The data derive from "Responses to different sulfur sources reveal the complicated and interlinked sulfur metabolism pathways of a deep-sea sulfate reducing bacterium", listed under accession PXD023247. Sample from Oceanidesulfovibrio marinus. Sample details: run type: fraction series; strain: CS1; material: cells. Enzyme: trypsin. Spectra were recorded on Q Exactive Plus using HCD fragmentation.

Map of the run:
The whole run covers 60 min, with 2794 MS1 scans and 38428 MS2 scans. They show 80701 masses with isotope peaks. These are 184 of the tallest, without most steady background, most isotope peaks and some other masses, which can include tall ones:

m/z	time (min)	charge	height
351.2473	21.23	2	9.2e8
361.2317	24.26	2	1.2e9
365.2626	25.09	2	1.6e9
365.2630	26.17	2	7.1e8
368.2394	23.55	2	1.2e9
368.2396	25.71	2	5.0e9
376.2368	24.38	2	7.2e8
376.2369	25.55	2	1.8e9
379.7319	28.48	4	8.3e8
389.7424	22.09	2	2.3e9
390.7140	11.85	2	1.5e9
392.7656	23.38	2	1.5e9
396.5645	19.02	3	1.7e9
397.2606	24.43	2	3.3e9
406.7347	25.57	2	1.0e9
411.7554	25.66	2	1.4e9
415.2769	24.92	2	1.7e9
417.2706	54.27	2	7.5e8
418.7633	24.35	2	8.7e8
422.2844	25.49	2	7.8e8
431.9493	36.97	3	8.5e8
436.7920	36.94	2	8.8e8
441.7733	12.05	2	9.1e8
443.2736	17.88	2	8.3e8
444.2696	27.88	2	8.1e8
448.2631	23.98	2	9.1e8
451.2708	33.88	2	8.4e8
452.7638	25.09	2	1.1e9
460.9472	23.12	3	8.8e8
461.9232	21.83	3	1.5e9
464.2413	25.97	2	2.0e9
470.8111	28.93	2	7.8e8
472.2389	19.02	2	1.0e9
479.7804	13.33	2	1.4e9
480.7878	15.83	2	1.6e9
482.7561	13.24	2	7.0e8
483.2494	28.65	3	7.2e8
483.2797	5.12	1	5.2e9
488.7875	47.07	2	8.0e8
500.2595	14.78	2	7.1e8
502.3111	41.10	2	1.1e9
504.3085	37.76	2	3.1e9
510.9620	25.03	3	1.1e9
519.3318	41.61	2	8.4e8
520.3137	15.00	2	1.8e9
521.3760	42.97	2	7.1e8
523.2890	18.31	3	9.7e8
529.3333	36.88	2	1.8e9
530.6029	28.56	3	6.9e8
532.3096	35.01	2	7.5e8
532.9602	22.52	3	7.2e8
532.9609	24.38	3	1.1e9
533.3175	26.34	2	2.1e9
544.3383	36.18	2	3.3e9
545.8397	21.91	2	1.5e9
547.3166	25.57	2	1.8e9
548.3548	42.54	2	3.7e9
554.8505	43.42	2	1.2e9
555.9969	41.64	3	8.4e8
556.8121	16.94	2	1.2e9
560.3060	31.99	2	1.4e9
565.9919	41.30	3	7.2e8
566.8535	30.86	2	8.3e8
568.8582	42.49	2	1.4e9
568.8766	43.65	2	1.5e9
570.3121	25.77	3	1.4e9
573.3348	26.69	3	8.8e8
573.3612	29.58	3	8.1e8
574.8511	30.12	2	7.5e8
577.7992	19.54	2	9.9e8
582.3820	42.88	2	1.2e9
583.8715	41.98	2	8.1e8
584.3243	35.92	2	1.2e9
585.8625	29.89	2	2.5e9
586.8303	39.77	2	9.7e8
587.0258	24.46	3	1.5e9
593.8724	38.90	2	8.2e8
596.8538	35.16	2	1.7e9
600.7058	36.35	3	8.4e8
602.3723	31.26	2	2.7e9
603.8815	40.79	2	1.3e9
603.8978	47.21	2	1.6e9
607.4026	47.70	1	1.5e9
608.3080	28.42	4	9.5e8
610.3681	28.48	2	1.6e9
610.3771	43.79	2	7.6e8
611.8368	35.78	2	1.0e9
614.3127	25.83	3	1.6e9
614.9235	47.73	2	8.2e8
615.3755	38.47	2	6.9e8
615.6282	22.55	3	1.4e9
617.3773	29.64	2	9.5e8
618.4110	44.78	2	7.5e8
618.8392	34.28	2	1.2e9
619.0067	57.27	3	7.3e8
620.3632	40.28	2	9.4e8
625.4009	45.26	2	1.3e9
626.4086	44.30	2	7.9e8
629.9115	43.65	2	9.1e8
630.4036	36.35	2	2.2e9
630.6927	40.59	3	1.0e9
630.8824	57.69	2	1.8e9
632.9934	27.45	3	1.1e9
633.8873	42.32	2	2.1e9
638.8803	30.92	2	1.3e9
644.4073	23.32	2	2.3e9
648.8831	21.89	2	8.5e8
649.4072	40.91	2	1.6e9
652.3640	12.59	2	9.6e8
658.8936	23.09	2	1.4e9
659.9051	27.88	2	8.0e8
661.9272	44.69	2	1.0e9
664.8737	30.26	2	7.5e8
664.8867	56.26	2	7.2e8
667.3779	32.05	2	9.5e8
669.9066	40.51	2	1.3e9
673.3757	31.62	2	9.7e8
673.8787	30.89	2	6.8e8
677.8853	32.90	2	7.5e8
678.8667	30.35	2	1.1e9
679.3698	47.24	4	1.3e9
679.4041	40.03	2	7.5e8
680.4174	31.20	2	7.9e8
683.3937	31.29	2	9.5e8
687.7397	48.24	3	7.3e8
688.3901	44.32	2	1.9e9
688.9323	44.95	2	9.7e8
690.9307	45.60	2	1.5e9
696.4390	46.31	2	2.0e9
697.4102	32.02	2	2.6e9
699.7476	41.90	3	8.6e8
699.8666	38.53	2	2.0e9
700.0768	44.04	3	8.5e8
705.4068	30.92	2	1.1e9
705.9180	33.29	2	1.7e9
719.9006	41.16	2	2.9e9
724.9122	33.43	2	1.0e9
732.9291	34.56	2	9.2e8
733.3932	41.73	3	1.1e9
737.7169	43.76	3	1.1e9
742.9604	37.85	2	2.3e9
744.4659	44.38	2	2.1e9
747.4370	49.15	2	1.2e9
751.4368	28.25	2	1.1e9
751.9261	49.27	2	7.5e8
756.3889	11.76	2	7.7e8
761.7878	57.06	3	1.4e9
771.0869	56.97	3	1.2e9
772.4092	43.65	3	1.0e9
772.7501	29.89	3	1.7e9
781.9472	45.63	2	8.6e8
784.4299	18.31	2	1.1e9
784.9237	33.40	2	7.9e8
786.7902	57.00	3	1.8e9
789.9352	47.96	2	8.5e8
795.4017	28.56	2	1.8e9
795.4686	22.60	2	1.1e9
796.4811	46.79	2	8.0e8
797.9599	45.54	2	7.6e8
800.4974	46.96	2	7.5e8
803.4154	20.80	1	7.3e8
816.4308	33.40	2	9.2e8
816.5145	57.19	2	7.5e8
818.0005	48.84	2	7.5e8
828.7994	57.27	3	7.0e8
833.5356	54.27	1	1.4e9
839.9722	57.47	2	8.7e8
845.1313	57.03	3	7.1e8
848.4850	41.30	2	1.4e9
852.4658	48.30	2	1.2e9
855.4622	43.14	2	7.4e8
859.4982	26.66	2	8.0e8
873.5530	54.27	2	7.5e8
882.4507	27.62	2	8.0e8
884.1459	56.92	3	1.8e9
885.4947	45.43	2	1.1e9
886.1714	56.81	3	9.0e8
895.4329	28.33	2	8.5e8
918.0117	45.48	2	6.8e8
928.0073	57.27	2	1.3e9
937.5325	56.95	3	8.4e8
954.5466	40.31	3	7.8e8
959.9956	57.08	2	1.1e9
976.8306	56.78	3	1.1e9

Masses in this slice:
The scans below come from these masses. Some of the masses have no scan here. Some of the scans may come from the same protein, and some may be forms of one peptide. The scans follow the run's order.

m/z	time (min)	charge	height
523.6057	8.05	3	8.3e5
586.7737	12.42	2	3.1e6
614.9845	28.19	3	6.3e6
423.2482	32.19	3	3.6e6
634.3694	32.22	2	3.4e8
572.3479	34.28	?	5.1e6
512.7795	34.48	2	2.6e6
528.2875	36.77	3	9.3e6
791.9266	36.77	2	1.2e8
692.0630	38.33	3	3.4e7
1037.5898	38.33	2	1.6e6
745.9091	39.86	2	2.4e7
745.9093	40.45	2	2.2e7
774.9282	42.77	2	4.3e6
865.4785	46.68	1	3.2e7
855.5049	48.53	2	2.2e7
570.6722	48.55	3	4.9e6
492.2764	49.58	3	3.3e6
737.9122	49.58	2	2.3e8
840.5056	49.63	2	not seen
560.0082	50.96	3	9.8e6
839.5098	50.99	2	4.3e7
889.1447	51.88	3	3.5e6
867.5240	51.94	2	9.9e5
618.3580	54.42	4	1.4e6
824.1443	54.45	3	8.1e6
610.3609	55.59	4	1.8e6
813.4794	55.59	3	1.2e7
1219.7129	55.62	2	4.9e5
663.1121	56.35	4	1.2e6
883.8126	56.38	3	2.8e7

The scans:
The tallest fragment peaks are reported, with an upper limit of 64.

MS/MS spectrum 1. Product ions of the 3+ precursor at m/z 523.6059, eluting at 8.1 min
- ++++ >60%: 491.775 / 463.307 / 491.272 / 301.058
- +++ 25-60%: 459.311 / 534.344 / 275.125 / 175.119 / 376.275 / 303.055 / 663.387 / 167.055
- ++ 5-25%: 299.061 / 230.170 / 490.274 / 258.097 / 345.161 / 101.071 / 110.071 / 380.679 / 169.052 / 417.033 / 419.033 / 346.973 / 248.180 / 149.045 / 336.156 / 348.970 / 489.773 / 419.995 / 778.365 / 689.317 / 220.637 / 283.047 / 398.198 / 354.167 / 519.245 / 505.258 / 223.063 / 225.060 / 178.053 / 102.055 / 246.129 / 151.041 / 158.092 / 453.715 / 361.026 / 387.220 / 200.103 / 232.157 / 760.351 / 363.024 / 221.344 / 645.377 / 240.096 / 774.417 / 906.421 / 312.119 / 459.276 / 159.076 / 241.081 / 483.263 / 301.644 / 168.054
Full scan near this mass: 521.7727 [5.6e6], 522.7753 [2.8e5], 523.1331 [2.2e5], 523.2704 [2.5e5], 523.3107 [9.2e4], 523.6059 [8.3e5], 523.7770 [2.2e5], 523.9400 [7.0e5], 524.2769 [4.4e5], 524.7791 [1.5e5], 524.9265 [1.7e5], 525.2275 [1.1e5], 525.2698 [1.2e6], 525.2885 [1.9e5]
Peak identities:
463.307  y2+
534.344  y3+
275.125  b2+
376.275  y1+
663.387  y4+
230.170  tag ion
345.161  b6-H2O++
101.071  Q immonium
110.071  H immonium
380.679  b7-H2O++
336.156  int FTS
778.365  b7+
689.317  b6-H2O+
354.167  b6++
519.245  b4+
102.055  E immonium
453.715  b8++
387.220  y5-H2O++
232.157  y2++
760.351  b7-H2O+
645.377  y4-H2O+
774.417  y5-NH3+
906.421  b8+
301.644  b5-H2O++
Best match: HHPFTSAQEASK[TMT6plex] - 99%

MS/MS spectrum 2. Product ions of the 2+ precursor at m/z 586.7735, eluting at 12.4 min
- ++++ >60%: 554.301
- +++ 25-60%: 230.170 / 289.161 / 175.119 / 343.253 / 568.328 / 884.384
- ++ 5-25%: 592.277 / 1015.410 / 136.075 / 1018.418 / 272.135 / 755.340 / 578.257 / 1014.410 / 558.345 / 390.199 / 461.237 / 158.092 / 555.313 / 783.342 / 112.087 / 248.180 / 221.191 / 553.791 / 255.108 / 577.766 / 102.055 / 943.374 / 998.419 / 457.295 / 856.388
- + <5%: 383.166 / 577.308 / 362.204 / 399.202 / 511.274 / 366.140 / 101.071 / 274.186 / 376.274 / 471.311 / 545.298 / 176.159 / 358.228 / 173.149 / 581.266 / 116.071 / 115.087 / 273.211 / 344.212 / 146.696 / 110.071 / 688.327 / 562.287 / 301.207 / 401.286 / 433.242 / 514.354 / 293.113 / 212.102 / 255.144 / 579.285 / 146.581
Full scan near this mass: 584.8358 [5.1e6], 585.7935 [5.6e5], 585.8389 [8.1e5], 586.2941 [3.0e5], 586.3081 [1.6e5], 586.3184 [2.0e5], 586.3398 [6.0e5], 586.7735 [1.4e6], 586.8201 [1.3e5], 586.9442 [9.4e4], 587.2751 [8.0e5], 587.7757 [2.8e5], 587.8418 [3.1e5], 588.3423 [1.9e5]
Peak identities:
230.170  tag ion
289.161  y2+
175.119  y1+
884.384  b5+
592.277  b3+
136.075  Y immonium
272.135  y2-NH3+
755.340  b4+
578.257  prec-NH3++
390.199  b1+
461.237  b2+
158.092  y1-NH3+
783.342  y6+
112.087  R-NH3 immonium
577.766  prec-H2O++
102.055  E immonium
998.419  b6+
856.388  a5+
383.166  y6-H2O++
362.204  a1+
581.266  y4+
433.242  a2+
Best match: [TMT6plex]-C[Carbamidomethyl]AMYENR - 98%

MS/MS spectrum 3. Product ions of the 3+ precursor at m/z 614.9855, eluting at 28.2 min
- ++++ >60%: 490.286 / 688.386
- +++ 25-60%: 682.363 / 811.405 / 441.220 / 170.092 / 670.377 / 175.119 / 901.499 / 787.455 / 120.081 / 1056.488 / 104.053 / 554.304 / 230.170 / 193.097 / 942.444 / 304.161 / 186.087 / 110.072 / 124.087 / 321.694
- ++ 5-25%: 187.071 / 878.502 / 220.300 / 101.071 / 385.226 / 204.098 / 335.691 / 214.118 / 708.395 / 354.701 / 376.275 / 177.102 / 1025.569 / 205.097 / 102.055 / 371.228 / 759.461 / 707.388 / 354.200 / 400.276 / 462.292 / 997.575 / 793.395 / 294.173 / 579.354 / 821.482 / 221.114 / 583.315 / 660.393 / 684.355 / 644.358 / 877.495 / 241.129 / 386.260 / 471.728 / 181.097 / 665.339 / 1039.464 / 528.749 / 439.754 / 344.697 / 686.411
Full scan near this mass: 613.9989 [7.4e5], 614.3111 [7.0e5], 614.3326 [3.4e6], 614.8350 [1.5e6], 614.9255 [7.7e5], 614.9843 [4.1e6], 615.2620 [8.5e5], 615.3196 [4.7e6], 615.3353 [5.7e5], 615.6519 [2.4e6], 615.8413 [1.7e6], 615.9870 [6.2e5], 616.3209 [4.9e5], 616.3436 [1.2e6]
Peak identities:
490.286  b2+
688.386  b4+
682.363  y5+
811.405  y6+
441.220  y3+
670.377  b4-H2O+
175.119  y1+
901.499  b6+
787.455  b5+
1056.488  y8+
104.053  M immonium
554.304  y4+
230.170  tag ion
942.444  y7+
304.161  y2+
110.072  H immonium
101.071  Q immonium
214.118  int VN
102.055  E immonium
759.461  a5+
462.292  a2+
793.395  y6-H2O+
221.114  y3++
660.393  a4+
471.728  y7++
665.339  y5-NH3+
1039.464  y8-NH3+
528.749  y8++
Best match: [TMT6plex]-PYPTVNMEQIHER - 99%

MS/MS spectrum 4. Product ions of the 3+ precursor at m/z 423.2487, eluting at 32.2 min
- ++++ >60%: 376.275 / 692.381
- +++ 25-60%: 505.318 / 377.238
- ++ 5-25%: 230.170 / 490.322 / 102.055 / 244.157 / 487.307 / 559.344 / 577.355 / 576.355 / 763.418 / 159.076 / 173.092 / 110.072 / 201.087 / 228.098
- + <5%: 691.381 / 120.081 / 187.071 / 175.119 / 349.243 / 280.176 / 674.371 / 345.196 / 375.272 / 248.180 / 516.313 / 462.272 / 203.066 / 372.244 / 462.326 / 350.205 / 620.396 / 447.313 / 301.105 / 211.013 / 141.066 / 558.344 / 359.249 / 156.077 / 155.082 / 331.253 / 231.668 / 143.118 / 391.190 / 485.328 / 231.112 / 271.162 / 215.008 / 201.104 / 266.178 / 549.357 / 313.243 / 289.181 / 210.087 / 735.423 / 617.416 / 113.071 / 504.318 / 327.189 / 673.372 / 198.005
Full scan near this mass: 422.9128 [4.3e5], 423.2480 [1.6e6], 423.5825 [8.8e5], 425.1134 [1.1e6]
Peak identities:
376.275  y1+
692.381  b4+
505.318  y2+
377.238  b1+
230.170  tag ion
490.322  b2+
102.055  E immonium
244.157  y2-H2O++
487.307  y2-H2O+
559.344  b3-H2O+
577.355  b3+
576.355  y3+
763.418  b5+
159.076  int DA-CO
173.092  int AE-CO
201.087  int AE
691.381  y4+
120.081  F immonium
187.071  int DA
349.243  a1+
674.371  b4-H2O+
203.066  int SD
462.326  a2+
558.344  y3-H2O+
359.249  y1-NH3+
549.357  a3+
735.423  a5+
673.372  y4-H2O+
Best match: [TMT6plex]-FLSDAEK[TMT6plex] - 99%

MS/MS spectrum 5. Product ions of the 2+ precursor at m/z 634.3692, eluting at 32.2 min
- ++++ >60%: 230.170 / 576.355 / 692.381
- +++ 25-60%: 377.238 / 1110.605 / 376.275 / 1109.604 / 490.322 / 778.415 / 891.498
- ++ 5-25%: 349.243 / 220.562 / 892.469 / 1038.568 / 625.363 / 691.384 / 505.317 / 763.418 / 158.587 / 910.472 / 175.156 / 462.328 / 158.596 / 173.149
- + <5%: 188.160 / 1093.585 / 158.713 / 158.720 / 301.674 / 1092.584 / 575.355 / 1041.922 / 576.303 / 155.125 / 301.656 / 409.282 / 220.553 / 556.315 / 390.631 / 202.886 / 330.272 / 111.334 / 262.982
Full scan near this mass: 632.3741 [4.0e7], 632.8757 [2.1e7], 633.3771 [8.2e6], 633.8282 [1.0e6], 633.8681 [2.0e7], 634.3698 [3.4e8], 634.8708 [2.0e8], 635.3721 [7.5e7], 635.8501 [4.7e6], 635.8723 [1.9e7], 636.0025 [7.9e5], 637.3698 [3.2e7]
Same neutral mass as scan 4, at another charge and at about the same time. Recurring here: scan 4's b1+, b2+, b4+, b5+, y1+, y2+, y3+ and y4+.
Peak identities:
230.170  tag ion
576.355  y3+
692.381  b4+
377.238  b1+
376.275  y1+
490.322  b2+
778.415  y5+
891.498  y6+
349.243  a1+
892.469  b6+
625.363  prec-H2O++
691.384  y4+
505.317  y2+
763.418  b5+
462.328  a2+
Best match: [TMT6plex]-FLSDAEK[TMT6plex] - 99%

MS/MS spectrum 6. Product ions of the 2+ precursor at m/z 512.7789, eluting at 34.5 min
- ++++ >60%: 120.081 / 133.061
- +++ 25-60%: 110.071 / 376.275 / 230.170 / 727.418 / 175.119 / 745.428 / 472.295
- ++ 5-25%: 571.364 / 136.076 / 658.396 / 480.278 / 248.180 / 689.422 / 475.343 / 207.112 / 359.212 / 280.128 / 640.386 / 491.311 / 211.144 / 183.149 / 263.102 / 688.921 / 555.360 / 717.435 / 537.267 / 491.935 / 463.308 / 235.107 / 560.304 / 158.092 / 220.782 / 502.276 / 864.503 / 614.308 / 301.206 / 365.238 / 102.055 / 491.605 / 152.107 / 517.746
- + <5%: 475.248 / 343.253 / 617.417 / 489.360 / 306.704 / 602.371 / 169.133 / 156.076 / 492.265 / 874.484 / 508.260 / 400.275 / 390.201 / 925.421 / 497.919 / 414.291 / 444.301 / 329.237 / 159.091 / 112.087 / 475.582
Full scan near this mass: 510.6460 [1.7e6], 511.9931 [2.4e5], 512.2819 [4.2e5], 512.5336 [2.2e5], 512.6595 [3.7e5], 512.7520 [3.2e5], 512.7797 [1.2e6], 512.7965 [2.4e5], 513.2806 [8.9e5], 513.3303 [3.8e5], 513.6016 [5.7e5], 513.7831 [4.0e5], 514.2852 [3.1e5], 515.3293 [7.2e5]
Peak identities:
120.081  F immonium
133.061  y1+
230.170  tag ion
727.418  b5-H2O+
745.428  b5+
472.295  b2+
571.364  b3+
658.396  b4+
207.112  int SF-CO
359.212  b1+
280.128  y2+
640.386  b4-H2O+
263.102  y2-NH3+
717.435  a5+
235.107  int SF
102.055  E immonium
874.484  b6-H2O+
444.301  a2+
Best match: [TMT6plex]-ELVSSFN - 99%

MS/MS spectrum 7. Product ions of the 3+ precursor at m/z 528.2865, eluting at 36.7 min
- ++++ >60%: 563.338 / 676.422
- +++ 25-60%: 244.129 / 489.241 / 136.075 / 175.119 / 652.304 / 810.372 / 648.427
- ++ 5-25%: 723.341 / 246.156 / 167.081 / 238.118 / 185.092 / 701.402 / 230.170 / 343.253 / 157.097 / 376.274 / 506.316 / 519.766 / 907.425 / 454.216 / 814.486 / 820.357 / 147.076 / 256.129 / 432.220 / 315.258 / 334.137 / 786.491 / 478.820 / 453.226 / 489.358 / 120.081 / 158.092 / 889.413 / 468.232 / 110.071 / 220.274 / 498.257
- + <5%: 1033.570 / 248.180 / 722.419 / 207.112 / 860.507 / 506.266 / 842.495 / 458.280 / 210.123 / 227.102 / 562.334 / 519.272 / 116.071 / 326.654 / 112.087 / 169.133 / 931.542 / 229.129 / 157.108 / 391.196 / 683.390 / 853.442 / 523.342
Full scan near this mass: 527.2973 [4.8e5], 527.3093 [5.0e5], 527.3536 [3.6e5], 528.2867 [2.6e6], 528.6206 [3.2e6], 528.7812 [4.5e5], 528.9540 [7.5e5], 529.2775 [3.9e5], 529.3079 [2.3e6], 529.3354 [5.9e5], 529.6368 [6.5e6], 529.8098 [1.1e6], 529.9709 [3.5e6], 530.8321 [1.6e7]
Peak identities:
563.338  b3+
676.422  b4+
489.241  y5+
136.075  Y immonium
175.119  y1+
652.304  y6+
810.372  y8+
648.427  a4+
723.341  y7+
246.156  y2+
167.081  int PS-H2O
238.118  int PSA-H2O
185.092  int PS
230.170  tag ion
343.253  b1+
157.097  int PS-CO
506.316  b2+
907.425  y9+
454.216  y9++
256.129  int PSA
432.220  y4+
315.258  a1+
158.092  y1-NH3+
889.413  y9-H2O+
860.507  b6+
842.495  b6-H2O+
326.654  y6++
112.087  R-NH3 immonium
931.542  b7+
229.129  y2-NH3+
157.108  y1-H2O+
Best match: [TMT6plex]-LYGIPSAYGGEAR - 99%

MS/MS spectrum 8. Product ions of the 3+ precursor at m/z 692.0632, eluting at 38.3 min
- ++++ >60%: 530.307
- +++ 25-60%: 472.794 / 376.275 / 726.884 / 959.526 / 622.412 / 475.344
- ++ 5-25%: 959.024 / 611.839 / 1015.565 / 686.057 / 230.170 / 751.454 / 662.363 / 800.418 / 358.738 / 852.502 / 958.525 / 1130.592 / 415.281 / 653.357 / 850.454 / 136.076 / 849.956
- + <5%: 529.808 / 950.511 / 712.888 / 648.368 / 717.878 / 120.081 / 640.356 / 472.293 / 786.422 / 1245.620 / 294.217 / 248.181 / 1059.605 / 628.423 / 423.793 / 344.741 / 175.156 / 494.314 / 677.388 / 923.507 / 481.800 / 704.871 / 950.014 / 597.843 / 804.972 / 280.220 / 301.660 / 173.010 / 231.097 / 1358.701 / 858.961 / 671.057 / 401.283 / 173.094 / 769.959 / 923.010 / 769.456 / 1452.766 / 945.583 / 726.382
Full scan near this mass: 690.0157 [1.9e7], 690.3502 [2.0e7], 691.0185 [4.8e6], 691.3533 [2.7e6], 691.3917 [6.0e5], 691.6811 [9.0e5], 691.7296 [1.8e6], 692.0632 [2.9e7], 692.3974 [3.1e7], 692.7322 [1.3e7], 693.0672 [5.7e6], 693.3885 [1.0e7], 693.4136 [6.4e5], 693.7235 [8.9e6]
Peak identities:
530.307  b5++
472.794  b4++
376.275  y1+
726.884  b8++
622.412  y3+
475.344  y2+
611.839  b6++
1015.565  y6+
686.057  prec-H2O+++
230.170  tag ion
751.454  y4+
662.363  b7++
800.418  b9++
358.738  b2++
852.502  y5+
1130.592  y7+
415.281  b3++
653.357  b7-H2O++
850.454  b10++ iso1
136.076  Y immonium
849.956  b10++
717.878  b8-H2O++
120.081  F immonium
1245.620  y8+
294.217  b1++
1059.605  b5+
231.097  int TE
1358.701  y9+
1452.766  b8+
Best match: [TMT6plex]-K[TMT6plex]EIDDYTEFVK[TMT6plex] - 99%

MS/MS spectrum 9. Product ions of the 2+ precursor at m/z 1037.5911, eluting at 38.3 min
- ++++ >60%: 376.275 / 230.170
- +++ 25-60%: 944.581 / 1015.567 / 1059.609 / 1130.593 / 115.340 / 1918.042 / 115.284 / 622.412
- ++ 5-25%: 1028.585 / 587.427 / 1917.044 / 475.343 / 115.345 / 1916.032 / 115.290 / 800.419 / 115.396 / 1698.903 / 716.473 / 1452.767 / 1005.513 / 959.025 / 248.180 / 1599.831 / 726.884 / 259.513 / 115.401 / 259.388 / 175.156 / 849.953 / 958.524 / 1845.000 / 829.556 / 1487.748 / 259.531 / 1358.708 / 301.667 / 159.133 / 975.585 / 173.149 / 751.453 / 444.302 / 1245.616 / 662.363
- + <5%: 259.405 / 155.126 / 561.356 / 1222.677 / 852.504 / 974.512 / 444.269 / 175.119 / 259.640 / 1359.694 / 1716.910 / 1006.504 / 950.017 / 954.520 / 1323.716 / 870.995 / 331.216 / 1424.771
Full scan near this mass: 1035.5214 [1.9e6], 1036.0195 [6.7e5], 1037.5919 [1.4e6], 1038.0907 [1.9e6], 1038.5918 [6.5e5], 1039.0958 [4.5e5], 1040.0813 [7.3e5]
The same neutral mass as scan 8, in a different charge state and at about the same time. Shared peaks include scan 8's y2+, y3+, y4+, y5+, y6+, y7+, y8+ and y9+.
Peak identities:
376.275  y1+
230.170  tag ion
944.581  b4+
1015.567  y6+
1059.609  b5+
1130.593  y7+
622.412  y3+
1028.585  prec-H2O++
587.427  b1+
475.343  y2+
800.419  b9++
1698.903  b10+
716.473  b2+
1452.767  b8+
1599.831  b9+
726.884  b8++
849.953  b10++
829.556  b3+
1487.748  y10+
1358.708  y9+
751.453  y4+
1245.616  y8+
662.363  b7++
1222.677  b6+
852.504  y5+
1323.716  b7+
1424.771  a8+
Best match: [TMT6plex]-K[TMT6plex]EIDDYTEFVK[TMT6plex] - 99%

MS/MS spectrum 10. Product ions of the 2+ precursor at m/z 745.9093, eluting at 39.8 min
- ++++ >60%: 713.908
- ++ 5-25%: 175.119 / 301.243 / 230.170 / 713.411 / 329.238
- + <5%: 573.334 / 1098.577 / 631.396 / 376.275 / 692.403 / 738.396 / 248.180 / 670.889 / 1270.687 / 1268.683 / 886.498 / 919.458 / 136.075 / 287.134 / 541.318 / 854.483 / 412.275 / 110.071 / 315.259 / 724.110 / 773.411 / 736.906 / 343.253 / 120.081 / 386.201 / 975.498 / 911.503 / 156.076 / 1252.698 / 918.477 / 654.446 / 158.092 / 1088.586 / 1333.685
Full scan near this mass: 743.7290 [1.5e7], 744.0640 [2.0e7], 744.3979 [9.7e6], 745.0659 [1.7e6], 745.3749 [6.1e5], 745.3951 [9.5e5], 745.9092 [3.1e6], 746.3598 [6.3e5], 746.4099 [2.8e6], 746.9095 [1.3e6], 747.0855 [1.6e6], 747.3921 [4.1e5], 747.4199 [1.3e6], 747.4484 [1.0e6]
Peak identities:
713.908  prec-CH4SO++
175.119  y1+
301.243  a1+
230.170  tag ion
329.238  b1+
573.334  y5+
1098.577  y10-CH4SO+
886.498  y8+
287.134  y2-NH3+
541.318  b3-CH4SO+
854.483  b6-CH4SO+
412.275  b2-CH4SO+
773.411  y7+
736.906  prec-H2O++
386.201  y3-NH3+
975.498  b7+
911.503  b7-CH4SO+
1252.698  b10-CH4SO+
918.477  b6+
158.092  y1-NH3+
1088.586  b8+
Best match: [TMT6plex]-VM[Oxidation]ELAEGLVER - 99%

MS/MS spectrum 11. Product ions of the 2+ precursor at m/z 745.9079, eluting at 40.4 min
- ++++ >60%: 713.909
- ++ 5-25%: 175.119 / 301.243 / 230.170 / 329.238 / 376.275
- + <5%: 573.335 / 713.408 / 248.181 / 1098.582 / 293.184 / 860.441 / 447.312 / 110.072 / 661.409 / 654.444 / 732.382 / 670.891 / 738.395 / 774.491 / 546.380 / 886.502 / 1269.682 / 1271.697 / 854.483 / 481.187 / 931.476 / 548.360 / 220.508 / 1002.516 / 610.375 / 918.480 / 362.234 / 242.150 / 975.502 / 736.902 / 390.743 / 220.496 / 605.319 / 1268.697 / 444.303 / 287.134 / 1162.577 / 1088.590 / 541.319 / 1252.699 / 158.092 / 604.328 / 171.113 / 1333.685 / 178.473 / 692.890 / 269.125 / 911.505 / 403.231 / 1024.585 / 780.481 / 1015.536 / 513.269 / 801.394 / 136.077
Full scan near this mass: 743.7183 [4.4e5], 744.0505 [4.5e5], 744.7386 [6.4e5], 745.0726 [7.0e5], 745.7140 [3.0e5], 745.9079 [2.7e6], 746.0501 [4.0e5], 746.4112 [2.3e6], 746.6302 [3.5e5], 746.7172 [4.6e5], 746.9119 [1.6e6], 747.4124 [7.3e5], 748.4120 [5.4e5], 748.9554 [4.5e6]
The same precursor as scan 10. The peaks in common include scan 10's b1+, b6+, b7+, b8+, y1+, y5+ and y8+.
Peak identities:
713.909  prec-CH4SO++
175.119  y1+
301.243  a1+
230.170  tag ion
329.238  b1+
573.335  y5+
1098.582  y10-CH4SO+
886.502  y8+
854.483  b6-CH4SO+
918.480  b6+
975.502  b7+
736.902  prec-H2O++
605.319  b3+
287.134  y2-NH3+
1162.577  y10+
1088.590  b8+
541.319  b3-CH4SO+
1252.699  b10-CH4SO+
158.092  y1-NH3+
911.505  b7-CH4SO+
403.231  y3+
1024.585  b8-CH4SO+
1015.536  y9+
Best match: [TMT6plex]-VM[Oxidation]ELAEGLVER - 99%

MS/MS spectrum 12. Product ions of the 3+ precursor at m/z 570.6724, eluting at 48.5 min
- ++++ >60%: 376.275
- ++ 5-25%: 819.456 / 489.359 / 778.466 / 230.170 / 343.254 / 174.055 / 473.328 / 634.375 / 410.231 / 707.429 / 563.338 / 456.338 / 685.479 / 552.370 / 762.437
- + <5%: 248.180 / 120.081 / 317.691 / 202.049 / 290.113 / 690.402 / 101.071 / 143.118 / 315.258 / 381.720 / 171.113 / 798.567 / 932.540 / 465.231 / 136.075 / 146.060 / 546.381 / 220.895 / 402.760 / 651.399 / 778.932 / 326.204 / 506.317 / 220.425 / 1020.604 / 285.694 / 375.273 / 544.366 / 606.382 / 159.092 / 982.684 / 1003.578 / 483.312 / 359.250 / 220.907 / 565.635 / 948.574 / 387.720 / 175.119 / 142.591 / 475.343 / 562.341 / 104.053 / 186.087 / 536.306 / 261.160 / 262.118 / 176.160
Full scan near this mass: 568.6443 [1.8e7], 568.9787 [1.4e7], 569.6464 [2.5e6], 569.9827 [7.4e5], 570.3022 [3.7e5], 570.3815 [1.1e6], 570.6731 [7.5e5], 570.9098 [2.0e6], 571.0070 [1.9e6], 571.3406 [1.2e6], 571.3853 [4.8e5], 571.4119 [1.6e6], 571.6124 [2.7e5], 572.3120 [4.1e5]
Peak identities:
376.275  y1+
819.456  b6+
489.359  y2+
778.466  y4+
230.170  tag ion
343.254  b1+
634.375  b4+
707.429  y3+
563.338  b3+
762.437  b5+
290.113  int AW[Dioxidation]
690.402  y3-NH3+
101.071  Q immonium
143.118  int GL-CO
315.258  a1+
171.113  int GL
932.540  b7+
136.075  Y immonium
506.317  b2+
606.382  a4+
159.092  W immonium
1003.578  b8+
359.250  y1-NH3+
948.574  y6+
186.087  int QG
262.118  int AW[Dioxidation]-CO
Best match: [TMT6plex]-IYGAQGLAW[Dioxidation]IK[TMT6plex] - 90%

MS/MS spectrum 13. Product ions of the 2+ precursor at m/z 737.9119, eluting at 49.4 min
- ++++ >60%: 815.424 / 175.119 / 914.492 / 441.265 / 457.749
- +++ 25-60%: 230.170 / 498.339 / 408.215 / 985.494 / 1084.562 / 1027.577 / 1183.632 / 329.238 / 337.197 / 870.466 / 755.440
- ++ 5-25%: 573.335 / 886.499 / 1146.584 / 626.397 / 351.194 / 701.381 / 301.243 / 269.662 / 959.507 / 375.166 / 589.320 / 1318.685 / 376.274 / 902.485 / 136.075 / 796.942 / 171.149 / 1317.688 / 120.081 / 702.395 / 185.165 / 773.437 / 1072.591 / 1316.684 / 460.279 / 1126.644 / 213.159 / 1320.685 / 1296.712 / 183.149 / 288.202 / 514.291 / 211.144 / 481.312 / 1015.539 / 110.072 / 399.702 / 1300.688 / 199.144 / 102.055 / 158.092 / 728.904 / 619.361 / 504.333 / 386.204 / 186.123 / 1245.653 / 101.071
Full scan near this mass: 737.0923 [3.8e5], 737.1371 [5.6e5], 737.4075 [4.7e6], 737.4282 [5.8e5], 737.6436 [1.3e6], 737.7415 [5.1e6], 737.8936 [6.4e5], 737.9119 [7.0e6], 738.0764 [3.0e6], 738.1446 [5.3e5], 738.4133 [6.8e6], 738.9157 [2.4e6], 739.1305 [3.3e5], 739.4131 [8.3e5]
Compared with scan 11, this peptide measures about 15.99 Da lighter. Recurring here: that scan's b1+, y1+, y5+, y8+ and y9+. Moved by the same mass: that scan's b3+ to 589.320, b6+ to 902.485, b7+ to 959.507, b8+ to 1072.591, y10+ to 1146.584.
Peak identities:
175.119  y1+
230.170  tag ion
329.238  b1+
573.335  y5+
886.499  y8+
1146.584  y10+
301.243  a1+
959.507  b7+
589.320  b3+
902.485  b6+
773.437  b5+
1072.591  b8+
460.279  b2+
1015.539  y9+
102.055  E immonium
158.092  y1-NH3+
728.904  prec-H2O++
386.204  y3-NH3+
Best match: [TMT6plex]-VMELAEGLVER - 99%
Probably co-isolated: [TMT6plex]-PNPYNVLVVDDEQPILR (3+, m/z 737.41): y2+ 288.202, b2+ 441.265, y4+ 498.339, y5+ 626.397, b4+ 701.381, y6+ 755.440, b5+ 815.424, y7+ 870.466, b6+ 914.492, y8+ 985.494, b7+ 1027.577, y9+ 1084.562, b8+ 1126.644, y10+ 1183.632, y11+ 1296.712

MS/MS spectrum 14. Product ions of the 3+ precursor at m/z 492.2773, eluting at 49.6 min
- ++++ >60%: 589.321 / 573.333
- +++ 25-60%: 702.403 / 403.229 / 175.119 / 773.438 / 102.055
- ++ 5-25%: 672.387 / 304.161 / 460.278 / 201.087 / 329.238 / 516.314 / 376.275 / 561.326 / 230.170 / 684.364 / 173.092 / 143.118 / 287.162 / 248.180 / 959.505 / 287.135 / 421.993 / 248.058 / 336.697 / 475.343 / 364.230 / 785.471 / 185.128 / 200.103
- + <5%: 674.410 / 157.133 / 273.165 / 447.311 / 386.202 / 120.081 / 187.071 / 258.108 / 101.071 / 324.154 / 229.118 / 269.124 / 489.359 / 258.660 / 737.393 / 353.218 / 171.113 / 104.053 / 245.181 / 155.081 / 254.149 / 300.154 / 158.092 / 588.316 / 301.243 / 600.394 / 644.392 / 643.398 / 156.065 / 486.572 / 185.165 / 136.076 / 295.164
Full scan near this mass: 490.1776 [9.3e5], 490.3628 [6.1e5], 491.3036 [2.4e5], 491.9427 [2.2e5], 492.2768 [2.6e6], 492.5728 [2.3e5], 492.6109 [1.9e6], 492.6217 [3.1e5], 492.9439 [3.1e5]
The same neutral mass as scan 13, at another charge and at about the same time. Recurring here: scan 13's b1+, b2+, b3+, b5+, b7+, y1+ and y5+.
Peak identities:
589.321  b3+
573.333  y5+
702.403  b4+
403.229  y3+
175.119  y1+
773.438  b5+
102.055  E immonium
304.161  y2+
460.278  b2+
201.087  int AE
329.238  b1+
516.314  y4+
561.326  a3+
230.170  tag ion
684.364  y6-H2O+
173.092  int AE-CO
143.118  int GL-CO
959.505  b7+
287.135  y2-NH3+
185.128  int LA
674.410  a4+
157.133  int LA-CO
386.202  y3-NH3+
187.071  int EG
258.108  int AEG
229.118  int VE
258.660  y4++
171.113  int GL
104.053  M immonium
300.154  int EGL
158.092  y1-NH3+
301.243  a1+
Best match: [TMT6plex]-VMELAEGLVER - 99%

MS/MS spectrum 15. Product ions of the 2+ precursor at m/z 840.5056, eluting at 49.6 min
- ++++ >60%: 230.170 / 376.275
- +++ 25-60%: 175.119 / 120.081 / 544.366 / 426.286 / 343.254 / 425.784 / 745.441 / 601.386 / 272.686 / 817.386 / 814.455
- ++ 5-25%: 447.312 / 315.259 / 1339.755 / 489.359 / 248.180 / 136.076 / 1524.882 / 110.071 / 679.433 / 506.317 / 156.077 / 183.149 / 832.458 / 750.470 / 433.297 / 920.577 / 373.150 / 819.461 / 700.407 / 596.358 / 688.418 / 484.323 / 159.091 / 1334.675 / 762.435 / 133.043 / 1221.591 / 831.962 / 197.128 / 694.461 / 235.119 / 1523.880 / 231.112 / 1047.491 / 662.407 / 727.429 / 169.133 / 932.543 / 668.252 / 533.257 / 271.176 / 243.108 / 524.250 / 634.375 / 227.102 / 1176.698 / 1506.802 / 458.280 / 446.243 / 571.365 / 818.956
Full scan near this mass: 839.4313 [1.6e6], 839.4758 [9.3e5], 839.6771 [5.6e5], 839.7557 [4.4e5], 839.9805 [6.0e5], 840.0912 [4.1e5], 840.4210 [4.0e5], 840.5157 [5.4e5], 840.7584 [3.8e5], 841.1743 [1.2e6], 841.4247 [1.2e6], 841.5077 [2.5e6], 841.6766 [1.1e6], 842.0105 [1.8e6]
Peak identities:
230.170  tag ion
376.275  y1+
343.254  b1+
315.259  a1+
489.359  y2+
136.076  Y immonium
506.317  b2+
819.461  b6+
159.091  W immonium
762.435  b5+
932.543  b7+
634.375  b4+
Best match: [TMT6plex]-IYGAQGLAWIK[TMT6plex] picked at isotope +2 - 90%

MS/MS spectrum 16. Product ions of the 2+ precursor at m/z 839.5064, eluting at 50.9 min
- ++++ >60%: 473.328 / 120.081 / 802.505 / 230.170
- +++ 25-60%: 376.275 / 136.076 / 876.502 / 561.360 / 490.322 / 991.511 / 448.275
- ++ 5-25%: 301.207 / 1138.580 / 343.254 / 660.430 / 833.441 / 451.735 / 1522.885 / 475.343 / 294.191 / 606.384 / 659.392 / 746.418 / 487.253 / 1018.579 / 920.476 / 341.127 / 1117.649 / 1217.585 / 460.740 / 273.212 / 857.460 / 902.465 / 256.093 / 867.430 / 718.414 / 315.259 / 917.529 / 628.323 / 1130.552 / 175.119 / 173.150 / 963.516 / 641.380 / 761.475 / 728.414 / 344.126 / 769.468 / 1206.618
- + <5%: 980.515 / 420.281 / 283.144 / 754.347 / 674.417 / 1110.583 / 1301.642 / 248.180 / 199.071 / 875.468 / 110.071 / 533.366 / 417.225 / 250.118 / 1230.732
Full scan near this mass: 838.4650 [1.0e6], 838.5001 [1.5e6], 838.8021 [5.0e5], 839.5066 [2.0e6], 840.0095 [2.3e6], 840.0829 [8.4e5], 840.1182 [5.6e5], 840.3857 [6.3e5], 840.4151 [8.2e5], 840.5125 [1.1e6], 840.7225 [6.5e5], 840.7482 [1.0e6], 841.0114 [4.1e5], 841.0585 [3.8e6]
Peak identities:
230.170  tag ion
376.275  y1+
136.076  Y immonium
343.254  b1+
315.259  a1+
Best match: [TMT6plex]-IYGAQGLAWIK[TMT6plex] - 45%; or something else - 55%

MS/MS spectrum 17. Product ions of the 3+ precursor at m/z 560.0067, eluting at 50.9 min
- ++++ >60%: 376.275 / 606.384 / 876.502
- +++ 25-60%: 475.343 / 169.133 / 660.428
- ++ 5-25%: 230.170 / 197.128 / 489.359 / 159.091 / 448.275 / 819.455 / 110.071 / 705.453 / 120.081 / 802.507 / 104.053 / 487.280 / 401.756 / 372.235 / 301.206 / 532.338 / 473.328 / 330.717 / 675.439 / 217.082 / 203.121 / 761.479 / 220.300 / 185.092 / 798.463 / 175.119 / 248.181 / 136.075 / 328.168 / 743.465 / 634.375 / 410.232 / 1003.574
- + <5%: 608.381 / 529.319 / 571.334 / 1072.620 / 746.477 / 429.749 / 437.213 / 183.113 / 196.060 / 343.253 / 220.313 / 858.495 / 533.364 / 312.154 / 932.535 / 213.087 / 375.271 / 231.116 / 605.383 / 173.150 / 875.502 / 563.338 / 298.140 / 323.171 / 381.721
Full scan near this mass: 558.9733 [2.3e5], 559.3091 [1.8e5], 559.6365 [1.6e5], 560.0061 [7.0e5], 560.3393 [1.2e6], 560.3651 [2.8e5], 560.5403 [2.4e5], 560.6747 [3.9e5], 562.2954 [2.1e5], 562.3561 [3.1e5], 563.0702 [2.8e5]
Compared with scan 12, this peptide measures about 32.00 Da lighter. Recurring here: that scan's b1+, b3+, b4+, b6+, b7+, b8+, y1+ and y2+. Moved by the same mass: scan 12's y3+ to 675.439, y4+ to 746.477.
Peak identities:
376.275  y1+
606.384  a4+
230.170  tag ion
489.359  y2+
159.091  W immonium
819.455  b6+
675.439  y3+
136.075  Y immonium
634.375  b4+
1003.574  b8+
746.477  y4+
343.253  b1+
932.535  b7+
563.338  b3+
Best match: [TMT6plex]-IYGAQGLAWIK[TMT6plex] - 99%

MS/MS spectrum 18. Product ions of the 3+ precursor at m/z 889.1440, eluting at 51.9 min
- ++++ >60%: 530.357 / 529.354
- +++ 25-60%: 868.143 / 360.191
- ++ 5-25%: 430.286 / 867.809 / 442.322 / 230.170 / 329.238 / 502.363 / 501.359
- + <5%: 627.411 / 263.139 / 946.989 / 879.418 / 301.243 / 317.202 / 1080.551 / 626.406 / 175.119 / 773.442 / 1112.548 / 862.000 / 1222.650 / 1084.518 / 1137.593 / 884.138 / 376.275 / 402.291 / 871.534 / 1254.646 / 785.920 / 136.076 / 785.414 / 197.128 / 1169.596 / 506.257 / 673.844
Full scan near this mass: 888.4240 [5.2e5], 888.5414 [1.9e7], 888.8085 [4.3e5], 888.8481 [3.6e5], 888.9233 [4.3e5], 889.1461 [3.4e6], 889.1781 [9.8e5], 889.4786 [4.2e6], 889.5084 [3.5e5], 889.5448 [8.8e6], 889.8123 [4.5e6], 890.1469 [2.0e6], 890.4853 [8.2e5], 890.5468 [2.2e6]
Peak identities:
868.143  prec-CH4SO+++ iso1
360.191  y3-NH3+
867.809  prec-CH4SO+++
442.322  b2+
230.170  tag ion
329.238  b1+
946.989  y13++
879.418  y7+
301.243  a1+
1080.551  y16-CH4SO++
626.406  b4+
175.119  y1+
773.442  b5+
1112.548  y16++
785.920  y10++ iso1
785.414  y10++
506.257  y4+
Best match: [TMT6plex]-VLPSM[Oxidation]PPEWFK[TMT6plex]PFEETTR - 90%

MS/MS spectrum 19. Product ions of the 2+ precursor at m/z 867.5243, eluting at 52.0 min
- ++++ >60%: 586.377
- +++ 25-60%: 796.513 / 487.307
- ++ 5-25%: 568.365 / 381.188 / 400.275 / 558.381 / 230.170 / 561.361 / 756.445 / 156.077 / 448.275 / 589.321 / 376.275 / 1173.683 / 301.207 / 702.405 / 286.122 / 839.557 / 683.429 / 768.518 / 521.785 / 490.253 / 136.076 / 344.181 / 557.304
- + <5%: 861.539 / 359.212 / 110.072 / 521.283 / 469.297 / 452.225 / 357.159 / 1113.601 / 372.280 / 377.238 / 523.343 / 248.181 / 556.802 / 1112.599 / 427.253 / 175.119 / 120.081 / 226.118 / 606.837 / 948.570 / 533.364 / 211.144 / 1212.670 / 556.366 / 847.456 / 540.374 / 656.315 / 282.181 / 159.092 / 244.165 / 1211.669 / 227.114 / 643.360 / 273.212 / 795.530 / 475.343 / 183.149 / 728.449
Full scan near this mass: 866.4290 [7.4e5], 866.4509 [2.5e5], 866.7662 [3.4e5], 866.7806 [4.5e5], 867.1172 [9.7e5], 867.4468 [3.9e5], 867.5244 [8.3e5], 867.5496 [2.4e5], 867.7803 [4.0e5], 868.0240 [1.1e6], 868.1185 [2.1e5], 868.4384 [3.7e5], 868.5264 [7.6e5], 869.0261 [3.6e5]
Peak identities:
230.170  tag ion
561.361  b3+
448.275  b2+
376.275  y1+
1173.683  y8+
861.539  y5+
377.238  b1+
523.343  y2+
120.081  F immonium
948.570  y6+
533.364  a3+
Best match: [TMT6plex]-FALPQSPQLFK[TMT6plex] - 80%; or something else - 20%

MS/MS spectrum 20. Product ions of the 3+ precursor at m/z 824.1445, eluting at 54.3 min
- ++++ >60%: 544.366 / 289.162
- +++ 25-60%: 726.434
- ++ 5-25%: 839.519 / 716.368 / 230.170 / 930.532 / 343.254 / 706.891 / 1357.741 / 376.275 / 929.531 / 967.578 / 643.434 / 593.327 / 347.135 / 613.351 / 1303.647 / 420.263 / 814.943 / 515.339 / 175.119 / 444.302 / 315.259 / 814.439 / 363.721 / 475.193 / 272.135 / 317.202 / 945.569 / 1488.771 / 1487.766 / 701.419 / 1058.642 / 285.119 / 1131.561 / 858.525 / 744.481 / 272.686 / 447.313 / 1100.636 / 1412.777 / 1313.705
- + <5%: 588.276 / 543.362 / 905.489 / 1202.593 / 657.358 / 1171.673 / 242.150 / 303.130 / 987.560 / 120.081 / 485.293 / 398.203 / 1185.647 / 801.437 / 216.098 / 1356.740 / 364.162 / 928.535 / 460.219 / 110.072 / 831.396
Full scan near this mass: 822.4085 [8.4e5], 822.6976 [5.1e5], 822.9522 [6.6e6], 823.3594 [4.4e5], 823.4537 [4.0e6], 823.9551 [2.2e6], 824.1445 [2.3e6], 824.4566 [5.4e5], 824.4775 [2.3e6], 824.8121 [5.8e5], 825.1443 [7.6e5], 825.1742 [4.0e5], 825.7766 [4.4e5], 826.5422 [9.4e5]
Peak identities:
544.366  y3+
726.434  b5+
839.519  b6+
230.170  tag ion
376.275  y1+
929.531  y14++
967.578  b7+
643.434  y4+
613.351  b4+
475.193  int QW[Dioxidation]Q
317.202  b1+
1058.642  y8+
285.119  int SNT-H2O
858.525  y6+
744.481  y5+
272.686  y3++
447.313  y2+
1412.777  b10+
1313.705  b9+
588.276  int LQW[Dioxidation]Q
303.130  int SNT
485.293  b3+
1185.647  b8+
928.535  y7-NH3+
460.219  int LQW[Dioxidation]
Best match: [TMT6plex]-SPAQILQW[Dioxidation]QVLSNTVPAK[TMT6plex] - 90%

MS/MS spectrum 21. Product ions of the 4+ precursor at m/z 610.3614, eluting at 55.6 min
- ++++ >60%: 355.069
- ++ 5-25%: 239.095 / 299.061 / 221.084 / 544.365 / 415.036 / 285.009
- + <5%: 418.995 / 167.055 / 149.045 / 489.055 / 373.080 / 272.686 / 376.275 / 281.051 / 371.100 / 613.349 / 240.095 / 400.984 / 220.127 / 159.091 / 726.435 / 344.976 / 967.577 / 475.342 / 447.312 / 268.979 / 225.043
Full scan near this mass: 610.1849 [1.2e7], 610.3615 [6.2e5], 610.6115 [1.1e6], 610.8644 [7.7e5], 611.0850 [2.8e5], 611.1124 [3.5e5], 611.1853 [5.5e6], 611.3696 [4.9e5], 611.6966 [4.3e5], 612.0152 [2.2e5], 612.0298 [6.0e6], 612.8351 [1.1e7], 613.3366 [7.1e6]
Compared with scan 20, the neutral mass is about 32.00 Da lighter. The peaks in common include scan 20's b4+, b5+, b7+, y1+, y2+, y3+ and y3++.
Peak identities:
544.365  y3+
272.686  y3++
376.275  y1+
613.349  b4+
159.091  W immonium
726.435  b5+
967.577  b7+
447.312  y2+
Best match: [TMT6plex]-SPAQILQWQVLSNTVPAK[TMT6plex] - 90%

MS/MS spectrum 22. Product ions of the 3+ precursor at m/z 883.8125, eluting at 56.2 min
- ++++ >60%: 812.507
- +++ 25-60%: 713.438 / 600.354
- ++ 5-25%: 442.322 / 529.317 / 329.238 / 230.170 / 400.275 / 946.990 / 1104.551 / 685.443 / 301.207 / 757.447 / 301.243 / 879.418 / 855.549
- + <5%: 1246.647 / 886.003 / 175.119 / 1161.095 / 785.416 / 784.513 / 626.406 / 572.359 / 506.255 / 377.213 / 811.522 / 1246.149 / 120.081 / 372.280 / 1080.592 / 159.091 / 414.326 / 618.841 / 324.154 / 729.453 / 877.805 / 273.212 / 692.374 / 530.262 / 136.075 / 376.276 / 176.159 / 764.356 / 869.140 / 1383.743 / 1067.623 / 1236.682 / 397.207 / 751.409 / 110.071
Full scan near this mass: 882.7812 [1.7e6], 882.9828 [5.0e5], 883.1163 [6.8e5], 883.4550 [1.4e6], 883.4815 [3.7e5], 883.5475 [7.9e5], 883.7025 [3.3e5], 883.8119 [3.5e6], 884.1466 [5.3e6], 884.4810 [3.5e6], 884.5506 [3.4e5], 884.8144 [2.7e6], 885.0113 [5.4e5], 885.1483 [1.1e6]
Compared with scan 18, this peptide measures about 15.99 Da lighter. The peaks in common include that scan's b1+, b2+, b4+, y1+, y4+, y7+, y10++ and y13++. Shifted by that mass, divided by the ion's charge: scan 18's b5+ to 757.447, y16++ to 1104.551.
Peak identities:
442.322  b2+
329.238  b1+
230.170  tag ion
946.990  y13++
1104.551  y16++
757.447  b5+
301.243  a1+
879.418  y7+
886.003  b11++
175.119  y1+
1161.095  y17++
785.416  y10++
626.406  b4+
506.255  y4+
377.213  y3+
120.081  F immonium
1080.592  b8+
159.091  W immonium
414.326  a2+
618.841  y8++
324.154  int PPE
729.453  a5+
877.805  prec-H2O+++
692.374  y9++
764.356  y6-H2O+
1383.743  y9+
1236.682  y8+
Best match: [TMT6plex]-VLPSMPPEWFK[TMT6plex]PFEETTR - 99%

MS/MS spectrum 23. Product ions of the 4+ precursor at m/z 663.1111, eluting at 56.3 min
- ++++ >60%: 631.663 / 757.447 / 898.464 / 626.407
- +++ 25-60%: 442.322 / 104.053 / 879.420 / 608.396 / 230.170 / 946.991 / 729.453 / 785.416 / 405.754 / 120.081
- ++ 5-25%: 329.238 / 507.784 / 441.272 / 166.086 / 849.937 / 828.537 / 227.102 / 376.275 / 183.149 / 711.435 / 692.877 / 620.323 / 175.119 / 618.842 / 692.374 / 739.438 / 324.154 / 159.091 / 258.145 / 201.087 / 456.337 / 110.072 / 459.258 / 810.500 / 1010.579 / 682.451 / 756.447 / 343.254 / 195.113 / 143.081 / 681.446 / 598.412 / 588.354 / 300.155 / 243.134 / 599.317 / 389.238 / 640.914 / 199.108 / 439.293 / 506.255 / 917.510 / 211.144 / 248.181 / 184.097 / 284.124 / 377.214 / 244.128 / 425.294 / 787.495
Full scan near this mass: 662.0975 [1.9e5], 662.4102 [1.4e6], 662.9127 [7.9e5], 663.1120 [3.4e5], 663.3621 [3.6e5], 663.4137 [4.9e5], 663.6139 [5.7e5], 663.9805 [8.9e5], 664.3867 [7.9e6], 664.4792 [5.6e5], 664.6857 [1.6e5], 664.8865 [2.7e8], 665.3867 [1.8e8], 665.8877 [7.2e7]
The same neutral mass as scan 22, in a different charge state and at about the same time. The peaks in common include that scan's y1+, y3+, y4+, y7+, y8++, y9++, y10++ and y13++.
Peak identities:
631.663  y13+++
757.447  b5+
898.464  y12++
626.407  b4+
442.322  b2+
104.053  M immonium
879.420  y7+
608.396  b4-H2O+
230.170  tag ion
946.991  y13++
729.453  a5+
785.416  y10++
120.081  F immonium
329.238  b1+
849.937  y11++
227.102  int PE
183.149  int LP-CO
692.877  y9++ iso1
175.119  y1+
618.842  y8++
692.374  y9++
739.438  b5-H2O+
324.154  int PPE
159.091  W immonium
195.113  int PP
598.412  a4+
599.317  y12+++
199.108  int PE-CO
506.255  y4+
917.510  int PEWFK[TMT6plex]
211.144  int LP
377.214  y3+
Best match: [TMT6plex]-VLPSMPPEWFK[TMT6plex]PFEETTR - 99%

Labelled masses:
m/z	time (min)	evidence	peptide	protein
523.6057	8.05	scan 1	HHPFTSAQEASK[TMT6plex]	aspS
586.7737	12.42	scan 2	[TMT6plex]-C[Carbamidomethyl]AMYENR	YkgJ family cysteine cluster protein (A0ABX6NJ66)
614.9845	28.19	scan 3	[TMT6plex]-PYPTVNMEQIHER	YkgJ family cysteine cluster protein (A0ABX6NJ66)
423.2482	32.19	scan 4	[TMT6plex]-FLSDAEK[TMT6plex]	aspS
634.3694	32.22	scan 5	[TMT6plex]-FLSDAEK[TMT6plex]	aspS
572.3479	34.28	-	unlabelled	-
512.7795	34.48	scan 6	[TMT6plex]-ELVSSFN	YkgJ family cysteine cluster protein (A0ABX6NJ66)
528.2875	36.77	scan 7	[TMT6plex]-LYGIPSAYGGEAR	YkgJ family cysteine cluster protein (A0ABX6NJ66)
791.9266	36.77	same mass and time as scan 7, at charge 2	[TMT6plex]-LYGIPSAYGGEAR	YkgJ family cysteine cluster protein (A0ABX6NJ66)
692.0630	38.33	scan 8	[TMT6plex]-K[TMT6plex]EIDDYTEFVK[TMT6plex]	aspS
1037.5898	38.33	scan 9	[TMT6plex]-K[TMT6plex]EIDDYTEFVK[TMT6plex]	aspS
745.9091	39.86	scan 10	[TMT6plex]-VM[Oxidation]ELAEGLVER	aspS
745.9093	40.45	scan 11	[TMT6plex]-VM[Oxidation]ELAEGLVER	aspS
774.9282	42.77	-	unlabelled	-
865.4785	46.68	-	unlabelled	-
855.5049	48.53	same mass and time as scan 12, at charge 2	[TMT6plex]-IYGAQGLAW[Dioxidation]IK[TMT6plex]	aspS
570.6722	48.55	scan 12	[TMT6plex]-IYGAQGLAW[Dioxidation]IK[TMT6plex]	aspS
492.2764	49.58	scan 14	[TMT6plex]-VMELAEGLVER	aspS
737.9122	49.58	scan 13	[TMT6plex]-VMELAEGLVER	aspS
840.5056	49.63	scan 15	[TMT6plex]-IYGAQGLAWIK[TMT6plex] picked at isotope +2	aspS
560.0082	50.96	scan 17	[TMT6plex]-IYGAQGLAWIK[TMT6plex]	aspS
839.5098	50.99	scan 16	[TMT6plex]-IYGAQGLAWIK[TMT6plex] (only a guess)	aspS, if the peptide is right
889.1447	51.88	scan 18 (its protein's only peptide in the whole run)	[TMT6plex]-VLPSM[Oxidation]PPEWFK[TMT6plex]PFEETTR	2-oxoacid:acceptor oxidoreductase subunit alpha (A0A6P1ZJ53) (rests on one peptide)
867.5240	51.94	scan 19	[TMT6plex]-FALPQSPQLFK[TMT6plex] (uncertain)	aspS, if the peptide is right
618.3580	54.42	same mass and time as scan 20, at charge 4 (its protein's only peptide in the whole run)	[TMT6plex]-SPAQILQW[Dioxidation]QVLSNTVPAK[TMT6plex]	CSN3 of Bos taurus, a contaminant (rests on one peptide)
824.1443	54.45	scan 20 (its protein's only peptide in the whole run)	[TMT6plex]-SPAQILQW[Dioxidation]QVLSNTVPAK[TMT6plex]	CSN3 of Bos taurus, a contaminant (rests on one peptide)
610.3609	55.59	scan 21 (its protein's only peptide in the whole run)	[TMT6plex]-SPAQILQWQVLSNTVPAK[TMT6plex]	CSN3 of Bos taurus, a contaminant (rests on one peptide)
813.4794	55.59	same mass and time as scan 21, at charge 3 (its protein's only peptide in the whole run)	[TMT6plex]-SPAQILQWQVLSNTVPAK[TMT6plex]	CSN3 of Bos taurus, a contaminant (rests on one peptide)
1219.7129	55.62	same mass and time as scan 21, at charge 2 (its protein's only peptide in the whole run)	[TMT6plex]-SPAQILQWQVLSNTVPAK[TMT6plex]	CSN3 of Bos taurus, a contaminant (rests on one peptide)
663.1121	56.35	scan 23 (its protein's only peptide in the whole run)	[TMT6plex]-VLPSMPPEWFK[TMT6plex]PFEETTR	2-oxoacid:acceptor oxidoreductase subunit alpha (A0A6P1ZJ53) (rests on one peptide)
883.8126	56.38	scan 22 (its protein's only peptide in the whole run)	[TMT6plex]-VLPSMPPEWFK[TMT6plex]PFEETTR	2-oxoacid:acceptor oxidoreductase subunit alpha (A0A6P1ZJ53) (rests on one peptide)

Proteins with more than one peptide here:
- Scans 1, 4, 5, 8, 9, 10, 11, 12, 13, 14, 15 and 17: 5 peptides of Aspartate--tRNA(Asp/Asn) ligase (aspS, A0A6P1ZJT6). These scans cover residues 274-284, 358-379, 392-398 and 470-481 of its 613 residues. Scans 16 and 19 may belong here too.
- Scans 2, 3, 6 and 7: 4 peptides of YkgJ family cysteine cluster protein (E8L03_12400, A0ABX6NJ66). These scans cover residues 123-129, 135-147, 159-171 and 178-184 of its 261 residues.